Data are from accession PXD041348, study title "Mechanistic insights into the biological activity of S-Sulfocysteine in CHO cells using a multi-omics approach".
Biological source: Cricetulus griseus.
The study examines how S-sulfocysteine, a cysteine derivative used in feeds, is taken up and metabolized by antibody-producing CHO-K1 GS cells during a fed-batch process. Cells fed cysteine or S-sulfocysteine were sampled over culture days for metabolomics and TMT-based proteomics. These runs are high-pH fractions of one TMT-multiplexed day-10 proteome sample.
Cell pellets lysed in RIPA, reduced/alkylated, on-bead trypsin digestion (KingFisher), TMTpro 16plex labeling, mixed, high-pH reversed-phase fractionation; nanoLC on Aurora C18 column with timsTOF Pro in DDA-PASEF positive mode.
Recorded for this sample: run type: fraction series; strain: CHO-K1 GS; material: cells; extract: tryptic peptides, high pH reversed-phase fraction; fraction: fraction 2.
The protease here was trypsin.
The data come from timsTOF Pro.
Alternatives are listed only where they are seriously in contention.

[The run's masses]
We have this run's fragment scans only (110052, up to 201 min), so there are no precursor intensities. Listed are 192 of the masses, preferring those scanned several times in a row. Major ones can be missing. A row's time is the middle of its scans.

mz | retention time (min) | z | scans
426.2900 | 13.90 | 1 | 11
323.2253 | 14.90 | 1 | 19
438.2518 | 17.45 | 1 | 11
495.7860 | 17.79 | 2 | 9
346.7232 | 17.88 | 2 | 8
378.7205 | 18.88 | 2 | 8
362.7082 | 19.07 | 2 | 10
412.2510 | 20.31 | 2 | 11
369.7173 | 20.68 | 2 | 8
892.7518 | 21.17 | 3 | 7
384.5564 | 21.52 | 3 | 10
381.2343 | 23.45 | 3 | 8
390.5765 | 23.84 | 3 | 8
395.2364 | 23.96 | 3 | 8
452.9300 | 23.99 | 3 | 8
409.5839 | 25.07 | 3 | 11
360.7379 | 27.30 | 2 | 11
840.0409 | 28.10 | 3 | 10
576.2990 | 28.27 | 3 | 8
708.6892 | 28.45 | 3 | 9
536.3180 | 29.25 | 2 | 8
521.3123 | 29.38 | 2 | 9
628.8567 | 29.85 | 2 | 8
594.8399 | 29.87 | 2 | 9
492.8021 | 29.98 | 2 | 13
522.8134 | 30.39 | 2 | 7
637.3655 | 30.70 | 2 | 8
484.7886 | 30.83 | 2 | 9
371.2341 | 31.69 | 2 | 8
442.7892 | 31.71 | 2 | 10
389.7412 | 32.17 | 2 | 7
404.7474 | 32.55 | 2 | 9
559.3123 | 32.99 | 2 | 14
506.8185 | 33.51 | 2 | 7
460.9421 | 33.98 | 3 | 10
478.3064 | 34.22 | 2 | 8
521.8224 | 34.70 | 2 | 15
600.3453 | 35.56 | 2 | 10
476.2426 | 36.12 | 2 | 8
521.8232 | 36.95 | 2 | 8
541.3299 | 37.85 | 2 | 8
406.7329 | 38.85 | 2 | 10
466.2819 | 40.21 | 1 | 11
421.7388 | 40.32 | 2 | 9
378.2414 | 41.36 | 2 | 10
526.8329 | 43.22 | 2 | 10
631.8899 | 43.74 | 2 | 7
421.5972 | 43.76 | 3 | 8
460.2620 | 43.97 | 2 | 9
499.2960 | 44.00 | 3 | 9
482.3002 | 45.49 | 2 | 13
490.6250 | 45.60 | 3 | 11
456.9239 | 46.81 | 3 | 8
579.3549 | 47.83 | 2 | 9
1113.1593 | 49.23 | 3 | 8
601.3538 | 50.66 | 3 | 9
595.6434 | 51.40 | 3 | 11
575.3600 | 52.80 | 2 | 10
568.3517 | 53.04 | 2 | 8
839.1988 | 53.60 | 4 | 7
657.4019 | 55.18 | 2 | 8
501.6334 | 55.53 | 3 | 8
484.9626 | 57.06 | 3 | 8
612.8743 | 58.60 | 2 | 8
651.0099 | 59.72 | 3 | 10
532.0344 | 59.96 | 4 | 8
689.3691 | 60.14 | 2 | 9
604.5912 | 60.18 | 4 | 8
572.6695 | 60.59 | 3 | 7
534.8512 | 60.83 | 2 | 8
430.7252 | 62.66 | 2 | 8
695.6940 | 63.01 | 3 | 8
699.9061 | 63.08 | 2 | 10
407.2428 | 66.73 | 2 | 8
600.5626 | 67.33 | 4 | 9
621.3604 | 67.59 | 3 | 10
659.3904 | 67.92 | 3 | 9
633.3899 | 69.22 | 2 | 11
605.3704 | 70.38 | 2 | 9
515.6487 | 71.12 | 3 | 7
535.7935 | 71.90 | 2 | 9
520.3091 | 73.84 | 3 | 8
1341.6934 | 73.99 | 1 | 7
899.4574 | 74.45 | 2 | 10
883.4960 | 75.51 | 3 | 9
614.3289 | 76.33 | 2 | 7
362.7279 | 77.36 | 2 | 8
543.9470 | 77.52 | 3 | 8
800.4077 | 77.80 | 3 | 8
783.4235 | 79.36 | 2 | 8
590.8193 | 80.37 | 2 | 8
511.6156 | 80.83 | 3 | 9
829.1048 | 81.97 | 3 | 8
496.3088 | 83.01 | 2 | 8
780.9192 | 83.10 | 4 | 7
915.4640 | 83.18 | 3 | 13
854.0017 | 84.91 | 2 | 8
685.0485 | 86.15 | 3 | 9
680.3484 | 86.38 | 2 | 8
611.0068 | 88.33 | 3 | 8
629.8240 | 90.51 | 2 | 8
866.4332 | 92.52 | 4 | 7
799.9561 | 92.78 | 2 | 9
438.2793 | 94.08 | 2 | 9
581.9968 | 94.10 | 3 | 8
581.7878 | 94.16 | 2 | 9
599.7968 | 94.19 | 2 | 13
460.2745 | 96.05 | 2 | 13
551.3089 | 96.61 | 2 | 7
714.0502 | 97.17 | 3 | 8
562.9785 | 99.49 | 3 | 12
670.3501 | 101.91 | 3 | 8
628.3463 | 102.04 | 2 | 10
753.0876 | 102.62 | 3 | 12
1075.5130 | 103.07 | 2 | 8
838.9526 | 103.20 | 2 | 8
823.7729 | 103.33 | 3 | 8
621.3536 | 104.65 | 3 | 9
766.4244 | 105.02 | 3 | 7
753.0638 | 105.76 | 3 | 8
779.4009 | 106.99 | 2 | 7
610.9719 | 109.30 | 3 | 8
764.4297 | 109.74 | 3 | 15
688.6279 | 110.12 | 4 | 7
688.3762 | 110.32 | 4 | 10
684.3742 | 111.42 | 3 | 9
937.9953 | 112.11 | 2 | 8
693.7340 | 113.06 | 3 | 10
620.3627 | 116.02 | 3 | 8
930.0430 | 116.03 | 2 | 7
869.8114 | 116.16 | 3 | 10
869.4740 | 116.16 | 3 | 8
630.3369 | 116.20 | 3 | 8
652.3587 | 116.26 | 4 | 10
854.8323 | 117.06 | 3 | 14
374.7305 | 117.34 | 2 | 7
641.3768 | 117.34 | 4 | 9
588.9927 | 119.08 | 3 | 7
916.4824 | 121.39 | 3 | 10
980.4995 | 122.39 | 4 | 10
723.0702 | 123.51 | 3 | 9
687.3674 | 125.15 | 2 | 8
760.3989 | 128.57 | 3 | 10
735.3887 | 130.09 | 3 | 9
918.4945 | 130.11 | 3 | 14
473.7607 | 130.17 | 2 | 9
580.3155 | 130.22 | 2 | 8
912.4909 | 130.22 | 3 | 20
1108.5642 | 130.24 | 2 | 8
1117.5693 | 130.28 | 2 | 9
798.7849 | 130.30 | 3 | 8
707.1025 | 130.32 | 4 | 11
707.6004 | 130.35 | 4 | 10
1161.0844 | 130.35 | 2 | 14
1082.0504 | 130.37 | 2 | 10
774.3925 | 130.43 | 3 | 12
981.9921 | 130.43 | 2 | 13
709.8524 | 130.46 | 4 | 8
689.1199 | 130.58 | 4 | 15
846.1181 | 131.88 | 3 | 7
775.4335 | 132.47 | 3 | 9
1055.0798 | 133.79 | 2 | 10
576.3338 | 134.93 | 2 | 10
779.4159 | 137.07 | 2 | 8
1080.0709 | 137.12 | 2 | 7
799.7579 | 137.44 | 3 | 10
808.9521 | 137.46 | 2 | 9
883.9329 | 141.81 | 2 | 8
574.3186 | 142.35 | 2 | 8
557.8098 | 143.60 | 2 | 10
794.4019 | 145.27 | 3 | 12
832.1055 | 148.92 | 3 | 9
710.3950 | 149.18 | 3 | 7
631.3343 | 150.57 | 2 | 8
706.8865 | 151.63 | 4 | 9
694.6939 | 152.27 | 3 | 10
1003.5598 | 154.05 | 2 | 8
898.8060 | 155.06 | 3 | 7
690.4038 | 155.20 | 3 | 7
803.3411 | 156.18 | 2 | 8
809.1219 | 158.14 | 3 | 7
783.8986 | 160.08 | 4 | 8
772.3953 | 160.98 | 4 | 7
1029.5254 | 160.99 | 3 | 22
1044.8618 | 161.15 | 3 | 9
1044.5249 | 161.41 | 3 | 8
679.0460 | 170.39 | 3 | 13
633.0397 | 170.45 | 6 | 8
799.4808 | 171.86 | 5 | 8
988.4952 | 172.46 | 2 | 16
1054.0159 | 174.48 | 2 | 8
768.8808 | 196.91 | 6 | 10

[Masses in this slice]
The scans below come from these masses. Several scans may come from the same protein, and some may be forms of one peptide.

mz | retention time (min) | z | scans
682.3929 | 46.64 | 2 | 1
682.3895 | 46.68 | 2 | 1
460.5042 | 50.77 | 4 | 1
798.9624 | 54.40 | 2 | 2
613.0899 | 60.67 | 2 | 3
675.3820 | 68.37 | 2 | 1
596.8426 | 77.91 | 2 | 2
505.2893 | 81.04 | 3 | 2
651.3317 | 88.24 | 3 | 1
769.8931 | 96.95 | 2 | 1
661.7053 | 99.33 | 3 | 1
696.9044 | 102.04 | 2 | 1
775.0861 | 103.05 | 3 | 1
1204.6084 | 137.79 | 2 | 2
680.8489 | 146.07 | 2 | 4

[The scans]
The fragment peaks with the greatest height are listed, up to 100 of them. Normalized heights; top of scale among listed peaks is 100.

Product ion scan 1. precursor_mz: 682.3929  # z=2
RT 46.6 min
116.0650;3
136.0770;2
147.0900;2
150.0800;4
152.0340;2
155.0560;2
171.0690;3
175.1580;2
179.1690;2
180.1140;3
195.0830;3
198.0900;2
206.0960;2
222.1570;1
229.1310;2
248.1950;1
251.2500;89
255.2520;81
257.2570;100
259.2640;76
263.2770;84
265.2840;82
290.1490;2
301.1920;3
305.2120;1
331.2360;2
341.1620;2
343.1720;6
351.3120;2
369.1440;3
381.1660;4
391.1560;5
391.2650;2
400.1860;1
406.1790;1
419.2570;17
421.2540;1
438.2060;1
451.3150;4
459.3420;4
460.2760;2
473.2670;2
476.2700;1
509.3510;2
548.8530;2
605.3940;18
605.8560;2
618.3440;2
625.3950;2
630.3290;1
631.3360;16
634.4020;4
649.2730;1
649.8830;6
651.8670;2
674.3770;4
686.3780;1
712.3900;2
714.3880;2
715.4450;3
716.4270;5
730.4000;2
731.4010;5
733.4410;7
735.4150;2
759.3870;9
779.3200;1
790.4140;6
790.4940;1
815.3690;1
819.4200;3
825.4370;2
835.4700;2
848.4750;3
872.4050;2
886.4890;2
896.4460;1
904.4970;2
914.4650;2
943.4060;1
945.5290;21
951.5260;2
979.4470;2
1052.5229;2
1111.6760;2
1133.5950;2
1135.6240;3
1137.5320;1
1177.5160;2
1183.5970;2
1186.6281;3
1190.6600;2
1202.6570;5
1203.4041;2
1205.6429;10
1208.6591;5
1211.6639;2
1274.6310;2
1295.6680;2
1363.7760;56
Peak assignments: prec 1363.78; y6 945.53; y3 605.39; b1 419.26; b3 631.34; b4 759.39; y4 733.44; a4 731.40; y4-NH3 716.43; y1 451.32; y5 848.48; a1 391.27; y6++ 473.27; tag ion 305.21; b6-NH3 896.45
Shortlist:
* [TMTpro]-NPDQPGK[TMTpro] (confidence 90%)
Protein: U3 small nucleolar ribonucleoprotein protein MPP10 (Mphosph10, A0A061IAD5)

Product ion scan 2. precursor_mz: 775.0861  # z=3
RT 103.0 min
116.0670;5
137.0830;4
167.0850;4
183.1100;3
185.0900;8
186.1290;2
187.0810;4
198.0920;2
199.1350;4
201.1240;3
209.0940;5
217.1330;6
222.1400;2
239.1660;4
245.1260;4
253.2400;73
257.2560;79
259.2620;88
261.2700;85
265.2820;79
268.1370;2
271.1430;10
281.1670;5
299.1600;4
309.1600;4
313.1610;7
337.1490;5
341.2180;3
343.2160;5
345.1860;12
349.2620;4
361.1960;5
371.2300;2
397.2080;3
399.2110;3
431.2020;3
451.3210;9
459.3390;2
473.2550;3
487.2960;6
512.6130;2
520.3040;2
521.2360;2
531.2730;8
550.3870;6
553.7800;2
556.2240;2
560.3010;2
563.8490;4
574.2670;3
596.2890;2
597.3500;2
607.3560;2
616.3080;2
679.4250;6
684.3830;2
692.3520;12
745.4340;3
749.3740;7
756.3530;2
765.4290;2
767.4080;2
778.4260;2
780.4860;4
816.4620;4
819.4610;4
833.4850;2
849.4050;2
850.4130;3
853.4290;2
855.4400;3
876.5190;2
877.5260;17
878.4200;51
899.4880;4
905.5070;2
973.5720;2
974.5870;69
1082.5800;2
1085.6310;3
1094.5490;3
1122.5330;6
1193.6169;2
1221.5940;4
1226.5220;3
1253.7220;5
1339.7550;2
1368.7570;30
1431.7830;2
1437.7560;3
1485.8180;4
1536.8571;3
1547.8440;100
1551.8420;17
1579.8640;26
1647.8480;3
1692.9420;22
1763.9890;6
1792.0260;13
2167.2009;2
Peak assignments: y6 974.59; b6 878.42; y5 877.53; b4 692.35; y1 451.32; b5 749.37; b8 1122.53; y2 550.39; y3 679.43; b9 1221.59; y4 780.49; y12++ 816.46; y7-NH3 1085.63; a8 1094.55; a9 1193.62; b2 520.30; b3-NH3 560.30
Shortlist:
* [TMTpro]-SQGDGEPFVQPPTEVK[TMTpro] (confidence 99%)
Protein: Cilia- and flagella-associated protein 36 (H671_1g2804, A0A061IJF6)

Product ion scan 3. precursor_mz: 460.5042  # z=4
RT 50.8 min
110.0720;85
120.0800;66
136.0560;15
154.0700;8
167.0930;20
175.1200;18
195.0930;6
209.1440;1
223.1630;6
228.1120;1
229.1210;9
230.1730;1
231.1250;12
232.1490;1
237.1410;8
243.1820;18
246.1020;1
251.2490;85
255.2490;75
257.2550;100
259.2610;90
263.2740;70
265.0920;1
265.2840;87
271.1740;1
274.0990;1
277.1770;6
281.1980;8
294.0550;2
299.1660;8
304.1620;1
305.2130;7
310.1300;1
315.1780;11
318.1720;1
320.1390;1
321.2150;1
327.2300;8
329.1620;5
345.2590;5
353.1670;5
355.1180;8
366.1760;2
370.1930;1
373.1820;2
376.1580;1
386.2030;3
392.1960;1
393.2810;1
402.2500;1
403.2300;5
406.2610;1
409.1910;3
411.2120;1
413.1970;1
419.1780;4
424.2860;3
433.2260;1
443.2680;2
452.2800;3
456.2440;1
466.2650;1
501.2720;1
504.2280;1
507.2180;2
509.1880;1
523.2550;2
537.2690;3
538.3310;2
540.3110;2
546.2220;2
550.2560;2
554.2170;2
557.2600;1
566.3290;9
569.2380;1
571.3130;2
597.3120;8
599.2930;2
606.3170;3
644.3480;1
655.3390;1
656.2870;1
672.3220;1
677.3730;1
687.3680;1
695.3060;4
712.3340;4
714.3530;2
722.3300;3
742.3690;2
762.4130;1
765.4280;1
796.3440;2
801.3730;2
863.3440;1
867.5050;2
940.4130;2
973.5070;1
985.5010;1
Peak assignments: H immonium 110.07; F immonium 120.08; y1 175.12; b2 566.33; y5 597.31; tag ion 305.21; y3 403.23; y6-NH3 695.31; y6 712.33; a1 424.29; b1 452.28; y3-NH3 386.20; a2 538.33; y4-NH3 523.26; internal HVE 366.18; y2 304.16; prec-NH3++++ 456.24
Shortlist:
* [TMTpro]-FNEK[TMTpro]DGHVER (confidence 99%)
Protein: ADP-ribose pyrophosphatase, mitochondrial (Nudt9, G3IGY6)

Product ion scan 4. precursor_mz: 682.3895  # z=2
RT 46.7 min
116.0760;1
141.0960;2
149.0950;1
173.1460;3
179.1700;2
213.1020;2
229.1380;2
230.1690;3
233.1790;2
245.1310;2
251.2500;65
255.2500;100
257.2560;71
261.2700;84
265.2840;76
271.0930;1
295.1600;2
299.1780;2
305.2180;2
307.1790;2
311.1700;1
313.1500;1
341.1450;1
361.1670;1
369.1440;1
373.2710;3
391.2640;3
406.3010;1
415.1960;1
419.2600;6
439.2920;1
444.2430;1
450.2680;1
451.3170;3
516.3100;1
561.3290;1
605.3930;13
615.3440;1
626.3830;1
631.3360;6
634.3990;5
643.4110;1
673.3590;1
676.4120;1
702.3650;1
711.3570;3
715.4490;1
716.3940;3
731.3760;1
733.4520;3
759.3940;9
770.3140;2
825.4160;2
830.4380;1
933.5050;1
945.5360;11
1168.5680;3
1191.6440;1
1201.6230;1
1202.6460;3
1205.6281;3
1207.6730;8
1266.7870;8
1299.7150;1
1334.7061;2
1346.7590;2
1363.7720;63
The same precursor as scan 1 and at about the same time. Shared peaks include that scan's b1, b3, b4, y1, y3, y4 and y6.
Peak assignments: prec 1363.77; y3 605.39; y6 945.54; b4 759.39; b3 631.34; b1 419.26; y1 451.32; y4 733.45; a1 391.26; b2 516.31
Shortlist:
* [TMTpro]-NPDQPGK[TMTpro] (confidence 90%)
Protein: U3 small nucleolar ribonucleoprotein protein MPP10 (Mphosph10, A0A061IAD5)

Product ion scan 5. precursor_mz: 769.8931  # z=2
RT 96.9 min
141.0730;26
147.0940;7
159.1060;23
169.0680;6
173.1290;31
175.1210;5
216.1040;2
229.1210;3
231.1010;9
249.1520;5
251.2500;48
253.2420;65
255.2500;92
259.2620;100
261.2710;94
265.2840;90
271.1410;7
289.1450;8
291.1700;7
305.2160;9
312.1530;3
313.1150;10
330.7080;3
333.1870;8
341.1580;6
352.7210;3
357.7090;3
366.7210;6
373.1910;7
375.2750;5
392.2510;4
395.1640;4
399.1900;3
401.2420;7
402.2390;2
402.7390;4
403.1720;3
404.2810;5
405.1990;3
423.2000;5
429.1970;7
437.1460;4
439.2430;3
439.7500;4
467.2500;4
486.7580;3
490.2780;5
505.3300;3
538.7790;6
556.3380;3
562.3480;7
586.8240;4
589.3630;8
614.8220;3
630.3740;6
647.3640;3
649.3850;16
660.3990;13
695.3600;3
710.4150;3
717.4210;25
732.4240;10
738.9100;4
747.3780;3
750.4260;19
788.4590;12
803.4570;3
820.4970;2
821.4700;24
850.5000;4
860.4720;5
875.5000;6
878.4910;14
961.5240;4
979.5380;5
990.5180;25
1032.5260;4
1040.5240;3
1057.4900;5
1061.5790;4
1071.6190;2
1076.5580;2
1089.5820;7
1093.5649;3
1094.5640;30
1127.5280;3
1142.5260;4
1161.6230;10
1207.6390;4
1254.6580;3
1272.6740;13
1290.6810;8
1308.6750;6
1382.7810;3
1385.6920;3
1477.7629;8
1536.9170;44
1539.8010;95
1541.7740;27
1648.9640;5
Peak assignments: b5 717.42; b8 990.52; b4 660.40; b6 788.46; tag ion 305.22; b3 589.36; b9 1089.58; b1 404.28
Shortlist:
* [TMTpro]-VNAAGASDVMSVN (confidence 75%)
* something unlisted (confidence 25%)
Protein: Golgi resident protein GCP60 (A0A8C2LIF3), if the peptide is right

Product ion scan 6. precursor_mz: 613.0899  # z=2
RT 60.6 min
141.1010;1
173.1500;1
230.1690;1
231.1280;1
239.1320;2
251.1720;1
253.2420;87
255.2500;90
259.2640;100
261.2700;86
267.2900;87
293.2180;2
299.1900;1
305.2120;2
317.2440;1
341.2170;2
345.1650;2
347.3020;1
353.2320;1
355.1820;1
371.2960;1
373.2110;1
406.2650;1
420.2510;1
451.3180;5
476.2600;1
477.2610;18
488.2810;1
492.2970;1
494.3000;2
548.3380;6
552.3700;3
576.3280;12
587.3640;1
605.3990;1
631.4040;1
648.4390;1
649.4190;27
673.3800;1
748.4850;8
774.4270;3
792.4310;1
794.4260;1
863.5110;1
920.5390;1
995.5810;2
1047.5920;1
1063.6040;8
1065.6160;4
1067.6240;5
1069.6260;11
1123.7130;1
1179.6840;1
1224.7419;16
Peak assignments: none made
Shortlist: unidentified

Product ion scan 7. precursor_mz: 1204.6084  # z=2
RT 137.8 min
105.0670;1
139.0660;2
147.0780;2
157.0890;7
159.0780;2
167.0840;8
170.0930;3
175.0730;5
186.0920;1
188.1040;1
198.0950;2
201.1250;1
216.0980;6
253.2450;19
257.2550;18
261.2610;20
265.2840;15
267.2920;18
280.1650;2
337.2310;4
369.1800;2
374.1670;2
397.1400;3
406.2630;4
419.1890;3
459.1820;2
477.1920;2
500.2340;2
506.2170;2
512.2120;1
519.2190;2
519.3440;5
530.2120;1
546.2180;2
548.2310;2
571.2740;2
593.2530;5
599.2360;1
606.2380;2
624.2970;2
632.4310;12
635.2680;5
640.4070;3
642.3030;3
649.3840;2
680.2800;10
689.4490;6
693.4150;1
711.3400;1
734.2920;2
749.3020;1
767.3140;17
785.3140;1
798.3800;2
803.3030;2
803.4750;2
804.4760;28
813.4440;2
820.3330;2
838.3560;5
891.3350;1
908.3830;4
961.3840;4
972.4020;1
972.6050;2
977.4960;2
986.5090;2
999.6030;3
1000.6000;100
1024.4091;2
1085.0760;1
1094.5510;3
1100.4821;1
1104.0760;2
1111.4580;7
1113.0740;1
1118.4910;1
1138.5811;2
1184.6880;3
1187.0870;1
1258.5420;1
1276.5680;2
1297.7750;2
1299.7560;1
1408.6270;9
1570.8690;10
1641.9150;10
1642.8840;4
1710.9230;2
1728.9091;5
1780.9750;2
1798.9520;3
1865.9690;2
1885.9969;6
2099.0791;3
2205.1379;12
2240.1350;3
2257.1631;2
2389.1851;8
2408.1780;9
Peak assignments: b7 1000.60; b5 804.48; y8 767.31; b20 2205.14; b3 632.43; b13 1570.87; b14 1641.92; y7 680.28; y15 1408.63; y12 1111.46; internal SQ 216.10; b4 689.45; y9 838.36; y6 593.25; b15 1728.91; internal SS 175.07; b2 519.34; b1 406.26; y4 419.19; b9 1184.69; a7 972.61; b15-H2O 1710.92; internal GDPV 369.18; b10 1297.78; y9-H2O 820.33; internal PSLSDA 571.27; internal SS-CO 147.08; internal PSLSD 500.23; y5 506.22; internal AS 159.08; internal SQSA 374.17; y11 1024.41; internal SL 201.13; y8-H2O 749.30; internal SQ-CO 188.10
Shortlist:
* [TMTpro]-TLLGDPVPSLSDAASSSSQSAN (confidence 99%)
Protein: ArfGAP with FG repeats 2 (A0A8C2MK64)

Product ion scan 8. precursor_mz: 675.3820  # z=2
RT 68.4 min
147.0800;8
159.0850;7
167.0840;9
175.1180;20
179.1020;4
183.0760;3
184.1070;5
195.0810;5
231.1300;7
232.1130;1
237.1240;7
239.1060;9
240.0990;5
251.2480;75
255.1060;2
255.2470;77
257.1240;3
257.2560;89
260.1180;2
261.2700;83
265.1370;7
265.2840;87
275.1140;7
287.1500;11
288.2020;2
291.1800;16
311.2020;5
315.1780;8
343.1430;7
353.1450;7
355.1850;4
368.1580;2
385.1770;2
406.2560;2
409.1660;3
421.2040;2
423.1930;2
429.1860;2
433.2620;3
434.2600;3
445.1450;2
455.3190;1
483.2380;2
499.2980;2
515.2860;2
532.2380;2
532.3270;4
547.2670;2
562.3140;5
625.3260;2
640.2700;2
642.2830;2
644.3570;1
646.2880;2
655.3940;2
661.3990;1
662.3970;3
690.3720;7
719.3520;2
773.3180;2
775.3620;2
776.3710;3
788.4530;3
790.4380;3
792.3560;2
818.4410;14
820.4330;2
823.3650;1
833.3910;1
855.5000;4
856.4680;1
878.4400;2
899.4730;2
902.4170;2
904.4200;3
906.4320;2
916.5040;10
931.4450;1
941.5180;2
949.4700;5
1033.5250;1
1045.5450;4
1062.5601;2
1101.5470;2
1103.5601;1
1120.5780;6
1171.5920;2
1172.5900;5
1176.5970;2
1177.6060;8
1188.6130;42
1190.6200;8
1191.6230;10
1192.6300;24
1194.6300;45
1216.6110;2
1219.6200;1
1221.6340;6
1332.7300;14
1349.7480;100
Peak assignments: prec 1349.75; y1 175.12; b4 818.44; y7 916.50; b3 690.37; b5 949.47; b2 562.31; b6-NH3 1045.55; y4 532.33; b1 434.26; a4 790.44; y6 788.45; y7-NH3 899.47; y2 288.20; a1 406.26; b6 1062.56
Shortlist:
* [TMTpro]-EQQQMLIR (confidence 90%)
Protein: Golgi resident protein GCP60 (A0A8C2LIF3)

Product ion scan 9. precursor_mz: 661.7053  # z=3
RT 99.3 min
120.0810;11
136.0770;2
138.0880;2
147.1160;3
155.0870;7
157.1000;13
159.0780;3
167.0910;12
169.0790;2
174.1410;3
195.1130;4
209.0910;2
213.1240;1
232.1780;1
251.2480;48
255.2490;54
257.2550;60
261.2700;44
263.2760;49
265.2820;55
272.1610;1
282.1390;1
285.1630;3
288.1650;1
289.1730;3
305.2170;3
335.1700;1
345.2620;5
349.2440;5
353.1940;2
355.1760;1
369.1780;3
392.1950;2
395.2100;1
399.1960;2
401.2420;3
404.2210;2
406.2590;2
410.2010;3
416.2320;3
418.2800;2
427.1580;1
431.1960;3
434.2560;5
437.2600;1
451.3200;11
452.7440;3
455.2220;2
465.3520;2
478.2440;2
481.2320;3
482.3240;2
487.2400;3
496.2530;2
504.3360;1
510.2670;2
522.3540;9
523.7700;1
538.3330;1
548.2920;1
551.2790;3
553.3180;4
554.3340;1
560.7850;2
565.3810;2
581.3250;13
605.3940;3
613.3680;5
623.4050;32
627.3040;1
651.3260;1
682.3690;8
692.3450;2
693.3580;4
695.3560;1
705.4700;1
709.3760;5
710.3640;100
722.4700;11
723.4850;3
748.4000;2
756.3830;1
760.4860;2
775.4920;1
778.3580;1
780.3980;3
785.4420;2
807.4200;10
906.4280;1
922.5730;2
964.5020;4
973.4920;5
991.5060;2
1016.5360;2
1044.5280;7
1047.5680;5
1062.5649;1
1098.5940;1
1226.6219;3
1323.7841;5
Peak assignments: b3 710.36; y3 623.41; b2 581.33; y1 451.32; y4 722.47; F immonium 120.08; b4 807.42; y2 522.35; a3 682.37; b7-H2O 1044.53; b6-H2O 973.49; b1 434.26; internal PPSAG 410.20; y3-H2O 605.39; b6 991.51; a1 406.26; internal PSAGAA 455.22; internal AVT 272.16; y5-H2O 775.49
Shortlist:
* [TMTpro]-EFEPPSAGAAVTAK[TMTpro] (confidence 99%)
Protein: Endoplasmic reticulum junction formation protein lunapark (Lnpk, A0A9J7JKN5)

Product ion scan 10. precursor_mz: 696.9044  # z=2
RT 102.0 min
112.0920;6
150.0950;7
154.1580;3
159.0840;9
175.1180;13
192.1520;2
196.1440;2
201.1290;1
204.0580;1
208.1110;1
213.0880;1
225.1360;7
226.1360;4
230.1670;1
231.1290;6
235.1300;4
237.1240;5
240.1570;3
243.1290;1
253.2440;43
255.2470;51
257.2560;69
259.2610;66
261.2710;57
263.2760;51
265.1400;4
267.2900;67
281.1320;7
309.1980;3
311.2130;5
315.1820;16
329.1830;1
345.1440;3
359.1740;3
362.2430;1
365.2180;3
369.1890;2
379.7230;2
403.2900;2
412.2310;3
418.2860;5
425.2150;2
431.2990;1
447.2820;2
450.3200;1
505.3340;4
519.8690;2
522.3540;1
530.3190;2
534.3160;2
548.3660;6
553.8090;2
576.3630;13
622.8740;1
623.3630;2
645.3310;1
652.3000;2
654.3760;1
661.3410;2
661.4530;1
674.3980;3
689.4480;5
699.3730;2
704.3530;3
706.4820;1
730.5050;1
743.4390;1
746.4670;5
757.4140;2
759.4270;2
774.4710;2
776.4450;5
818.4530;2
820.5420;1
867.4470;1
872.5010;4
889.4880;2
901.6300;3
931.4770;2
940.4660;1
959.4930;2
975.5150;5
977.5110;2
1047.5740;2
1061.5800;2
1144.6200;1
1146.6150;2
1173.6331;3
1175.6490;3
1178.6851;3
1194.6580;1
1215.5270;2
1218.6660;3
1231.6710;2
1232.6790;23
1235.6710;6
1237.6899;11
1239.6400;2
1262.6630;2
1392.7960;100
Peak assignments: prec 1392.80; y1 175.12; b3 576.36; a3 548.37; y9 975.52; b5 746.47; b4 689.45; b2 505.33; b9 1218.67; y6 704.35; a4 661.45
Shortlist:
* [TMTpro]-LSALGTEELR (confidence 50%)
* something unlisted (confidence 50%)
Protein: Cilia- and flagella-associated protein 36 (H671_1g2804, A0A061IJF6), if the peptide is right

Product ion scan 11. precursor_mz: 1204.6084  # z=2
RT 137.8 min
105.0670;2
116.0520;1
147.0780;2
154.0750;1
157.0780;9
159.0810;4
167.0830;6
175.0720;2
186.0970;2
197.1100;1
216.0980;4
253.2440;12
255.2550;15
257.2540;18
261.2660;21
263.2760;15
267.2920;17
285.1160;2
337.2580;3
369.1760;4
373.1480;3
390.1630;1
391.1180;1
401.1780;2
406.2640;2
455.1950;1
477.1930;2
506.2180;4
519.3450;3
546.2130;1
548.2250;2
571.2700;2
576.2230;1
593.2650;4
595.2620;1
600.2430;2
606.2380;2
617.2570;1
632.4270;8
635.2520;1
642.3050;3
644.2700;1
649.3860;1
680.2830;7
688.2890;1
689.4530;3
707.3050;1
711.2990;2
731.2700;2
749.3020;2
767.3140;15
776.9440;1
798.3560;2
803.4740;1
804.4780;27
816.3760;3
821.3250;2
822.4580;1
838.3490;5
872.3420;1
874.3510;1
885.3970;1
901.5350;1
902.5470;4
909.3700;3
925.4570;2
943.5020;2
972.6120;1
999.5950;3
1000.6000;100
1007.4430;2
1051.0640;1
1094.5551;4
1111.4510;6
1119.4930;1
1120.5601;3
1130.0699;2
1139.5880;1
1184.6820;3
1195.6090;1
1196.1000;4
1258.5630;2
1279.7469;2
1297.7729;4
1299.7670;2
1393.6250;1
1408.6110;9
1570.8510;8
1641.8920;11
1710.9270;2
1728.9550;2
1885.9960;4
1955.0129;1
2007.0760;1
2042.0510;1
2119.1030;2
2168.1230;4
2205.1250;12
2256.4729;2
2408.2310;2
Same precursor as scan 7 and at about the same time. Recurring here: scan 7's b14, b20, y5, y7, y8, y9, y12 and y15.
Peak assignments: b7 1000.60; b5 804.48; y8 767.31; b20 2205.13; b14 1641.89; y15 1408.61; b13 1570.85; b3 632.43; y7 680.28; y12 1111.45; y9 838.35; internal GDPV 369.18; y5 506.22; prec-NH3++ 1196.10; b10 1297.77; internal SQ 216.10; b4 689.45; b9 1184.68; b2 519.35; internal PSLSDA 571.27; y4-H2O 401.18; b1 406.26; b15 1728.96; b10-H2O 1279.75; y8-H2O 749.30; internal SS 175.07; b15-H2O 1710.93; y9-NH3 821.33; prec-H2O++ 1195.61; b6 901.54; internal SSSQ 390.16; y6-NH3 576.22
Shortlist:
* [TMTpro]-TLLGDPVPSLSDAASSSSQSAN (confidence 99%)
Protein: ArfGAP with FG repeats 2 (A0A8C2MK64)

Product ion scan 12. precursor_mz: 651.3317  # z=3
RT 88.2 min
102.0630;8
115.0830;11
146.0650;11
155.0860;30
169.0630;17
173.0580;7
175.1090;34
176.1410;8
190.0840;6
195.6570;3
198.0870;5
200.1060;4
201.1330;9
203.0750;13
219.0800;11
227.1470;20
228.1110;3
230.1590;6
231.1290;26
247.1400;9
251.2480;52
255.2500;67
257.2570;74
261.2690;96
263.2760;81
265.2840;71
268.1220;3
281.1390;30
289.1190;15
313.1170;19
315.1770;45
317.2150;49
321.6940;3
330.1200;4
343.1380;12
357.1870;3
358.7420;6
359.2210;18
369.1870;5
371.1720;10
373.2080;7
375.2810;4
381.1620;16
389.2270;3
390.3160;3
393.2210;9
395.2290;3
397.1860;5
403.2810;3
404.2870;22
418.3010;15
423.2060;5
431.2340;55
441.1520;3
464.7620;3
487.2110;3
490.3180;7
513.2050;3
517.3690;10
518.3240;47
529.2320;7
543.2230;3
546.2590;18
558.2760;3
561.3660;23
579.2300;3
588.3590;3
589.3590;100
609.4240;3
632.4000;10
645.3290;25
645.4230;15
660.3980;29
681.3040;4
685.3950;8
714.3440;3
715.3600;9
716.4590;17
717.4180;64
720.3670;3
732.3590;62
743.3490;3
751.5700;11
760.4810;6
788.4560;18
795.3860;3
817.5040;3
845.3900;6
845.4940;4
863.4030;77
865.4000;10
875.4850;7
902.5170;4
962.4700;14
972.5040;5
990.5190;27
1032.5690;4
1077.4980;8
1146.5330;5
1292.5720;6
Peak assignments: b3 589.36; y8 863.40; b5 717.42; y7 732.36; y4 431.23; b2 518.32; b4 660.40; b8 990.52; y6 645.33; a3 561.37; b1 404.29; y5 546.26; b6 788.46; y9 962.47; a4 632.40; y10 1077.50; y5-NH3 529.23; b7 875.49; y8-H2O 845.39; y13 1292.57; y8-H2O++ 423.21; y11-H2O 1146.53; b8-H2O 972.50; y7-H2O 714.34; y3-NH3 357.19
Shortlist:
* [TMTpro]-VNAAGASDVMSVN[Deamidated]GQAR (confidence 99%)
Protein: Golgi resident protein GCP60 (A0A8C2LIF3)

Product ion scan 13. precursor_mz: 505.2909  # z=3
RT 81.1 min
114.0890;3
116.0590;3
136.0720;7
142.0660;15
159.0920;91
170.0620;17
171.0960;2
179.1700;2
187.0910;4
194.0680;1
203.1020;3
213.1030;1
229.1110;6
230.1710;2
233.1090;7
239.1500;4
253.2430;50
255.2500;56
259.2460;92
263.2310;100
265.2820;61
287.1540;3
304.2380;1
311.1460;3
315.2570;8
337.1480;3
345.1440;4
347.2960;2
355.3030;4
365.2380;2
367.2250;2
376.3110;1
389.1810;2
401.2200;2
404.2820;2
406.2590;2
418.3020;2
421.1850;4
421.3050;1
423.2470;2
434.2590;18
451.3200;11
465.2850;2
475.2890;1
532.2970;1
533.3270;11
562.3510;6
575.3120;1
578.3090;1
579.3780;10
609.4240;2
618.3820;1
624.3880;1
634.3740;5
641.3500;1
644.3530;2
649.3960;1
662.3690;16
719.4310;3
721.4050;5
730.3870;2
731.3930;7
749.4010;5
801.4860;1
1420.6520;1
Peak assignments: none made
Shortlist: no confident match

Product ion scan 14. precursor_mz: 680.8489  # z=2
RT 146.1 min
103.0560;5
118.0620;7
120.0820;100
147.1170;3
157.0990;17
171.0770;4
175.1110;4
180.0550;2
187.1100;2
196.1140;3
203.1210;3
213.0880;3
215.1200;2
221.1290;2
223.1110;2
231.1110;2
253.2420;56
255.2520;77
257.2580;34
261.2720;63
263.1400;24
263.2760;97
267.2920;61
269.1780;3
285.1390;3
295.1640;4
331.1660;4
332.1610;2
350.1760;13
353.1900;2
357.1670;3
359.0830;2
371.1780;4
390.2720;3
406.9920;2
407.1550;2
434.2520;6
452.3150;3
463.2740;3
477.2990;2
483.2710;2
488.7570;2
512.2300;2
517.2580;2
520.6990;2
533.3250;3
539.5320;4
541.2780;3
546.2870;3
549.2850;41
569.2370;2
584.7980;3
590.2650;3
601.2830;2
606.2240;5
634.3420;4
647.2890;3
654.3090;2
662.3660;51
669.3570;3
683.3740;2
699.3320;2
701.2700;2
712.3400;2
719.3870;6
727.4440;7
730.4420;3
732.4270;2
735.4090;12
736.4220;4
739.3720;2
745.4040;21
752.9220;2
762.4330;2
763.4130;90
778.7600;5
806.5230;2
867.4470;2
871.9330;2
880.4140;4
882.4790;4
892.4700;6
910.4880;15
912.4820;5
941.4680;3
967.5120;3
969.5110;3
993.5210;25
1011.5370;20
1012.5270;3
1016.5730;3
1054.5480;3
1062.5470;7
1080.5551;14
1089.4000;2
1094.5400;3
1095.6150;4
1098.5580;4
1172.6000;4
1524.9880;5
Peak assignments: none made
Shortlist: unassigned

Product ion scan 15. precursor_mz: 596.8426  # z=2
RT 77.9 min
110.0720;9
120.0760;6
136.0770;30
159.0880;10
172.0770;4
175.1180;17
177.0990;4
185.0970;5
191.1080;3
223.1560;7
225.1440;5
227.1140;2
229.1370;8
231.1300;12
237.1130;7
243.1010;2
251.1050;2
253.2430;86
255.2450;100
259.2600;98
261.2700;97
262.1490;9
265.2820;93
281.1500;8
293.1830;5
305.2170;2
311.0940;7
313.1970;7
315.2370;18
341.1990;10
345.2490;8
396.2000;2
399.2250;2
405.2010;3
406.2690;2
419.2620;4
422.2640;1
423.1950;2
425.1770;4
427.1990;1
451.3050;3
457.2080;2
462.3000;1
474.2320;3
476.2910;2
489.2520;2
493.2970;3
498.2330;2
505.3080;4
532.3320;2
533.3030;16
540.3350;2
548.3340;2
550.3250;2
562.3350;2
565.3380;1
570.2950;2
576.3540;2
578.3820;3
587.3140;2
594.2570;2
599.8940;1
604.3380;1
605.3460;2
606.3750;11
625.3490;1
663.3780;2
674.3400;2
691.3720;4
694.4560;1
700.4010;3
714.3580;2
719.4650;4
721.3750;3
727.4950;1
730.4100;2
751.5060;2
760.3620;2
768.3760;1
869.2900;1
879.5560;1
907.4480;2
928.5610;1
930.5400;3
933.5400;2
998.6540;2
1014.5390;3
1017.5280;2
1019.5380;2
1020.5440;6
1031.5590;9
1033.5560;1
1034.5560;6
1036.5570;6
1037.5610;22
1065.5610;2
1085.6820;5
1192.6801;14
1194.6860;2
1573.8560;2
Peak assignments: y1 175.12; b3 606.38; y2 262.15; b4 719.47; a3 578.38; b2 493.30; y6 700.40; y4 474.23; y5-NH3 570.30; y5 587.31; b1 406.27; tag ion 305.22; y4-NH3 457.21
Shortlist:
* [TMTpro]-TSLIPDSR (confidence 90%)
Protein: ArfGAP with FG repeats 2 (A0A8C2MK64)

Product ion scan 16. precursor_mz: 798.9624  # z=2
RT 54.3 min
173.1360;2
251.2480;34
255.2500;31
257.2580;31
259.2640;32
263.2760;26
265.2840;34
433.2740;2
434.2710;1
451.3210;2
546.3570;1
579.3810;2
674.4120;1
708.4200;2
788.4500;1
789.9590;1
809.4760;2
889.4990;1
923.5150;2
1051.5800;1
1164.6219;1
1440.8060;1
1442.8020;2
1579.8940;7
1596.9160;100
Peak assignments: prec 1596.92; y5 923.52; b1 433.27; y3 708.42; y1 451.32; y2 579.38; y4 809.48; b2 546.36; b5 889.50; prec-H2O++ 789.96; b3 674.41; y6 1051.58; b4 788.45
Shortlist:
* [TMTpro]-QIQNTEQK[TMTpro] (confidence 90%)
Protein: Cilia- and flagella-associated protein 36 (H671_1g2804, A0A061IJF6)

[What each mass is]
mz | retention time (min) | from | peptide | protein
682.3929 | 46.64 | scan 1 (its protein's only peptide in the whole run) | [TMTpro]-NPDQPGK[TMTpro] | Mphosph10 (rests on one peptide)
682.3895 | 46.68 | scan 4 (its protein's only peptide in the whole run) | [TMTpro]-NPDQPGK[TMTpro] | Mphosph10 (rests on one peptide)
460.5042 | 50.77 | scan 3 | [TMTpro]-FNEK[TMTpro]DGHVER | Nudt9
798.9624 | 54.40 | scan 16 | [TMTpro]-QIQNTEQK[TMTpro] | Cilia- and flagella-associated protein 36 (A0A061IJF6)
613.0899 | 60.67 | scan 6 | unknown | -
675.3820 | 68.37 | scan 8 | [TMTpro]-EQQQMLIR | Golgi resident protein GCP60 (A0A8C2LIF3)
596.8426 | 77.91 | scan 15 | [TMTpro]-TSLIPDSR | ArfGAP with FG repeats 2 (A0A8C2MK64)
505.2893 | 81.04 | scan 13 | unknown | -
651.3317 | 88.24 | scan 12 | [TMTpro]-VNAAGASDVMSVN[Deamidated]GQAR | Golgi resident protein GCP60 (A0A8C2LIF3)
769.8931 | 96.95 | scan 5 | [TMTpro]-VNAAGASDVMSVN (uncertain) | Golgi resident protein GCP60 (A0A8C2LIF3), if the peptide is right
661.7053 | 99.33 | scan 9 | [TMTpro]-EFEPPSAGAAVTAK[TMTpro] | Lnpk
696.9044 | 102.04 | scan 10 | [TMTpro]-LSALGTEELR (only a guess) | Cilia- and flagella-associated protein 36 (A0A061IJF6), if the peptide is right
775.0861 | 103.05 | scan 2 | [TMTpro]-SQGDGEPFVQPPTEVK[TMTpro] | Cilia- and flagella-associated protein 36 (A0A061IJF6)
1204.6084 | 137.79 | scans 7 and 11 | [TMTpro]-TLLGDPVPSLSDAASSSSQSAN | ArfGAP with FG repeats 2 (A0A8C2MK64)
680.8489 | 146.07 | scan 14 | unknown | -

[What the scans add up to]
- Scans 2 and 16: 2 peptides of Cilia- and flagella-associated protein 36 (H671_1g2804, A0A061IJF6). These scans cover residues 219-234 and 313-320 of its 361 residues. Scan 10 may belong here too.
- Scans 7, 11 and 15: 2 peptides of ArfGAP with FG repeats 2 (A0A8C2MK64). These scans cover residues 119-126 and 177-198 of its 492 residues.
- Scans 8 and 12: 2 peptides of Golgi resident protein GCP60 (A0A8C2LIF3). These scans cover residues 268-275 and 320-336 of its 525 residues. Scan 5 may belong here too.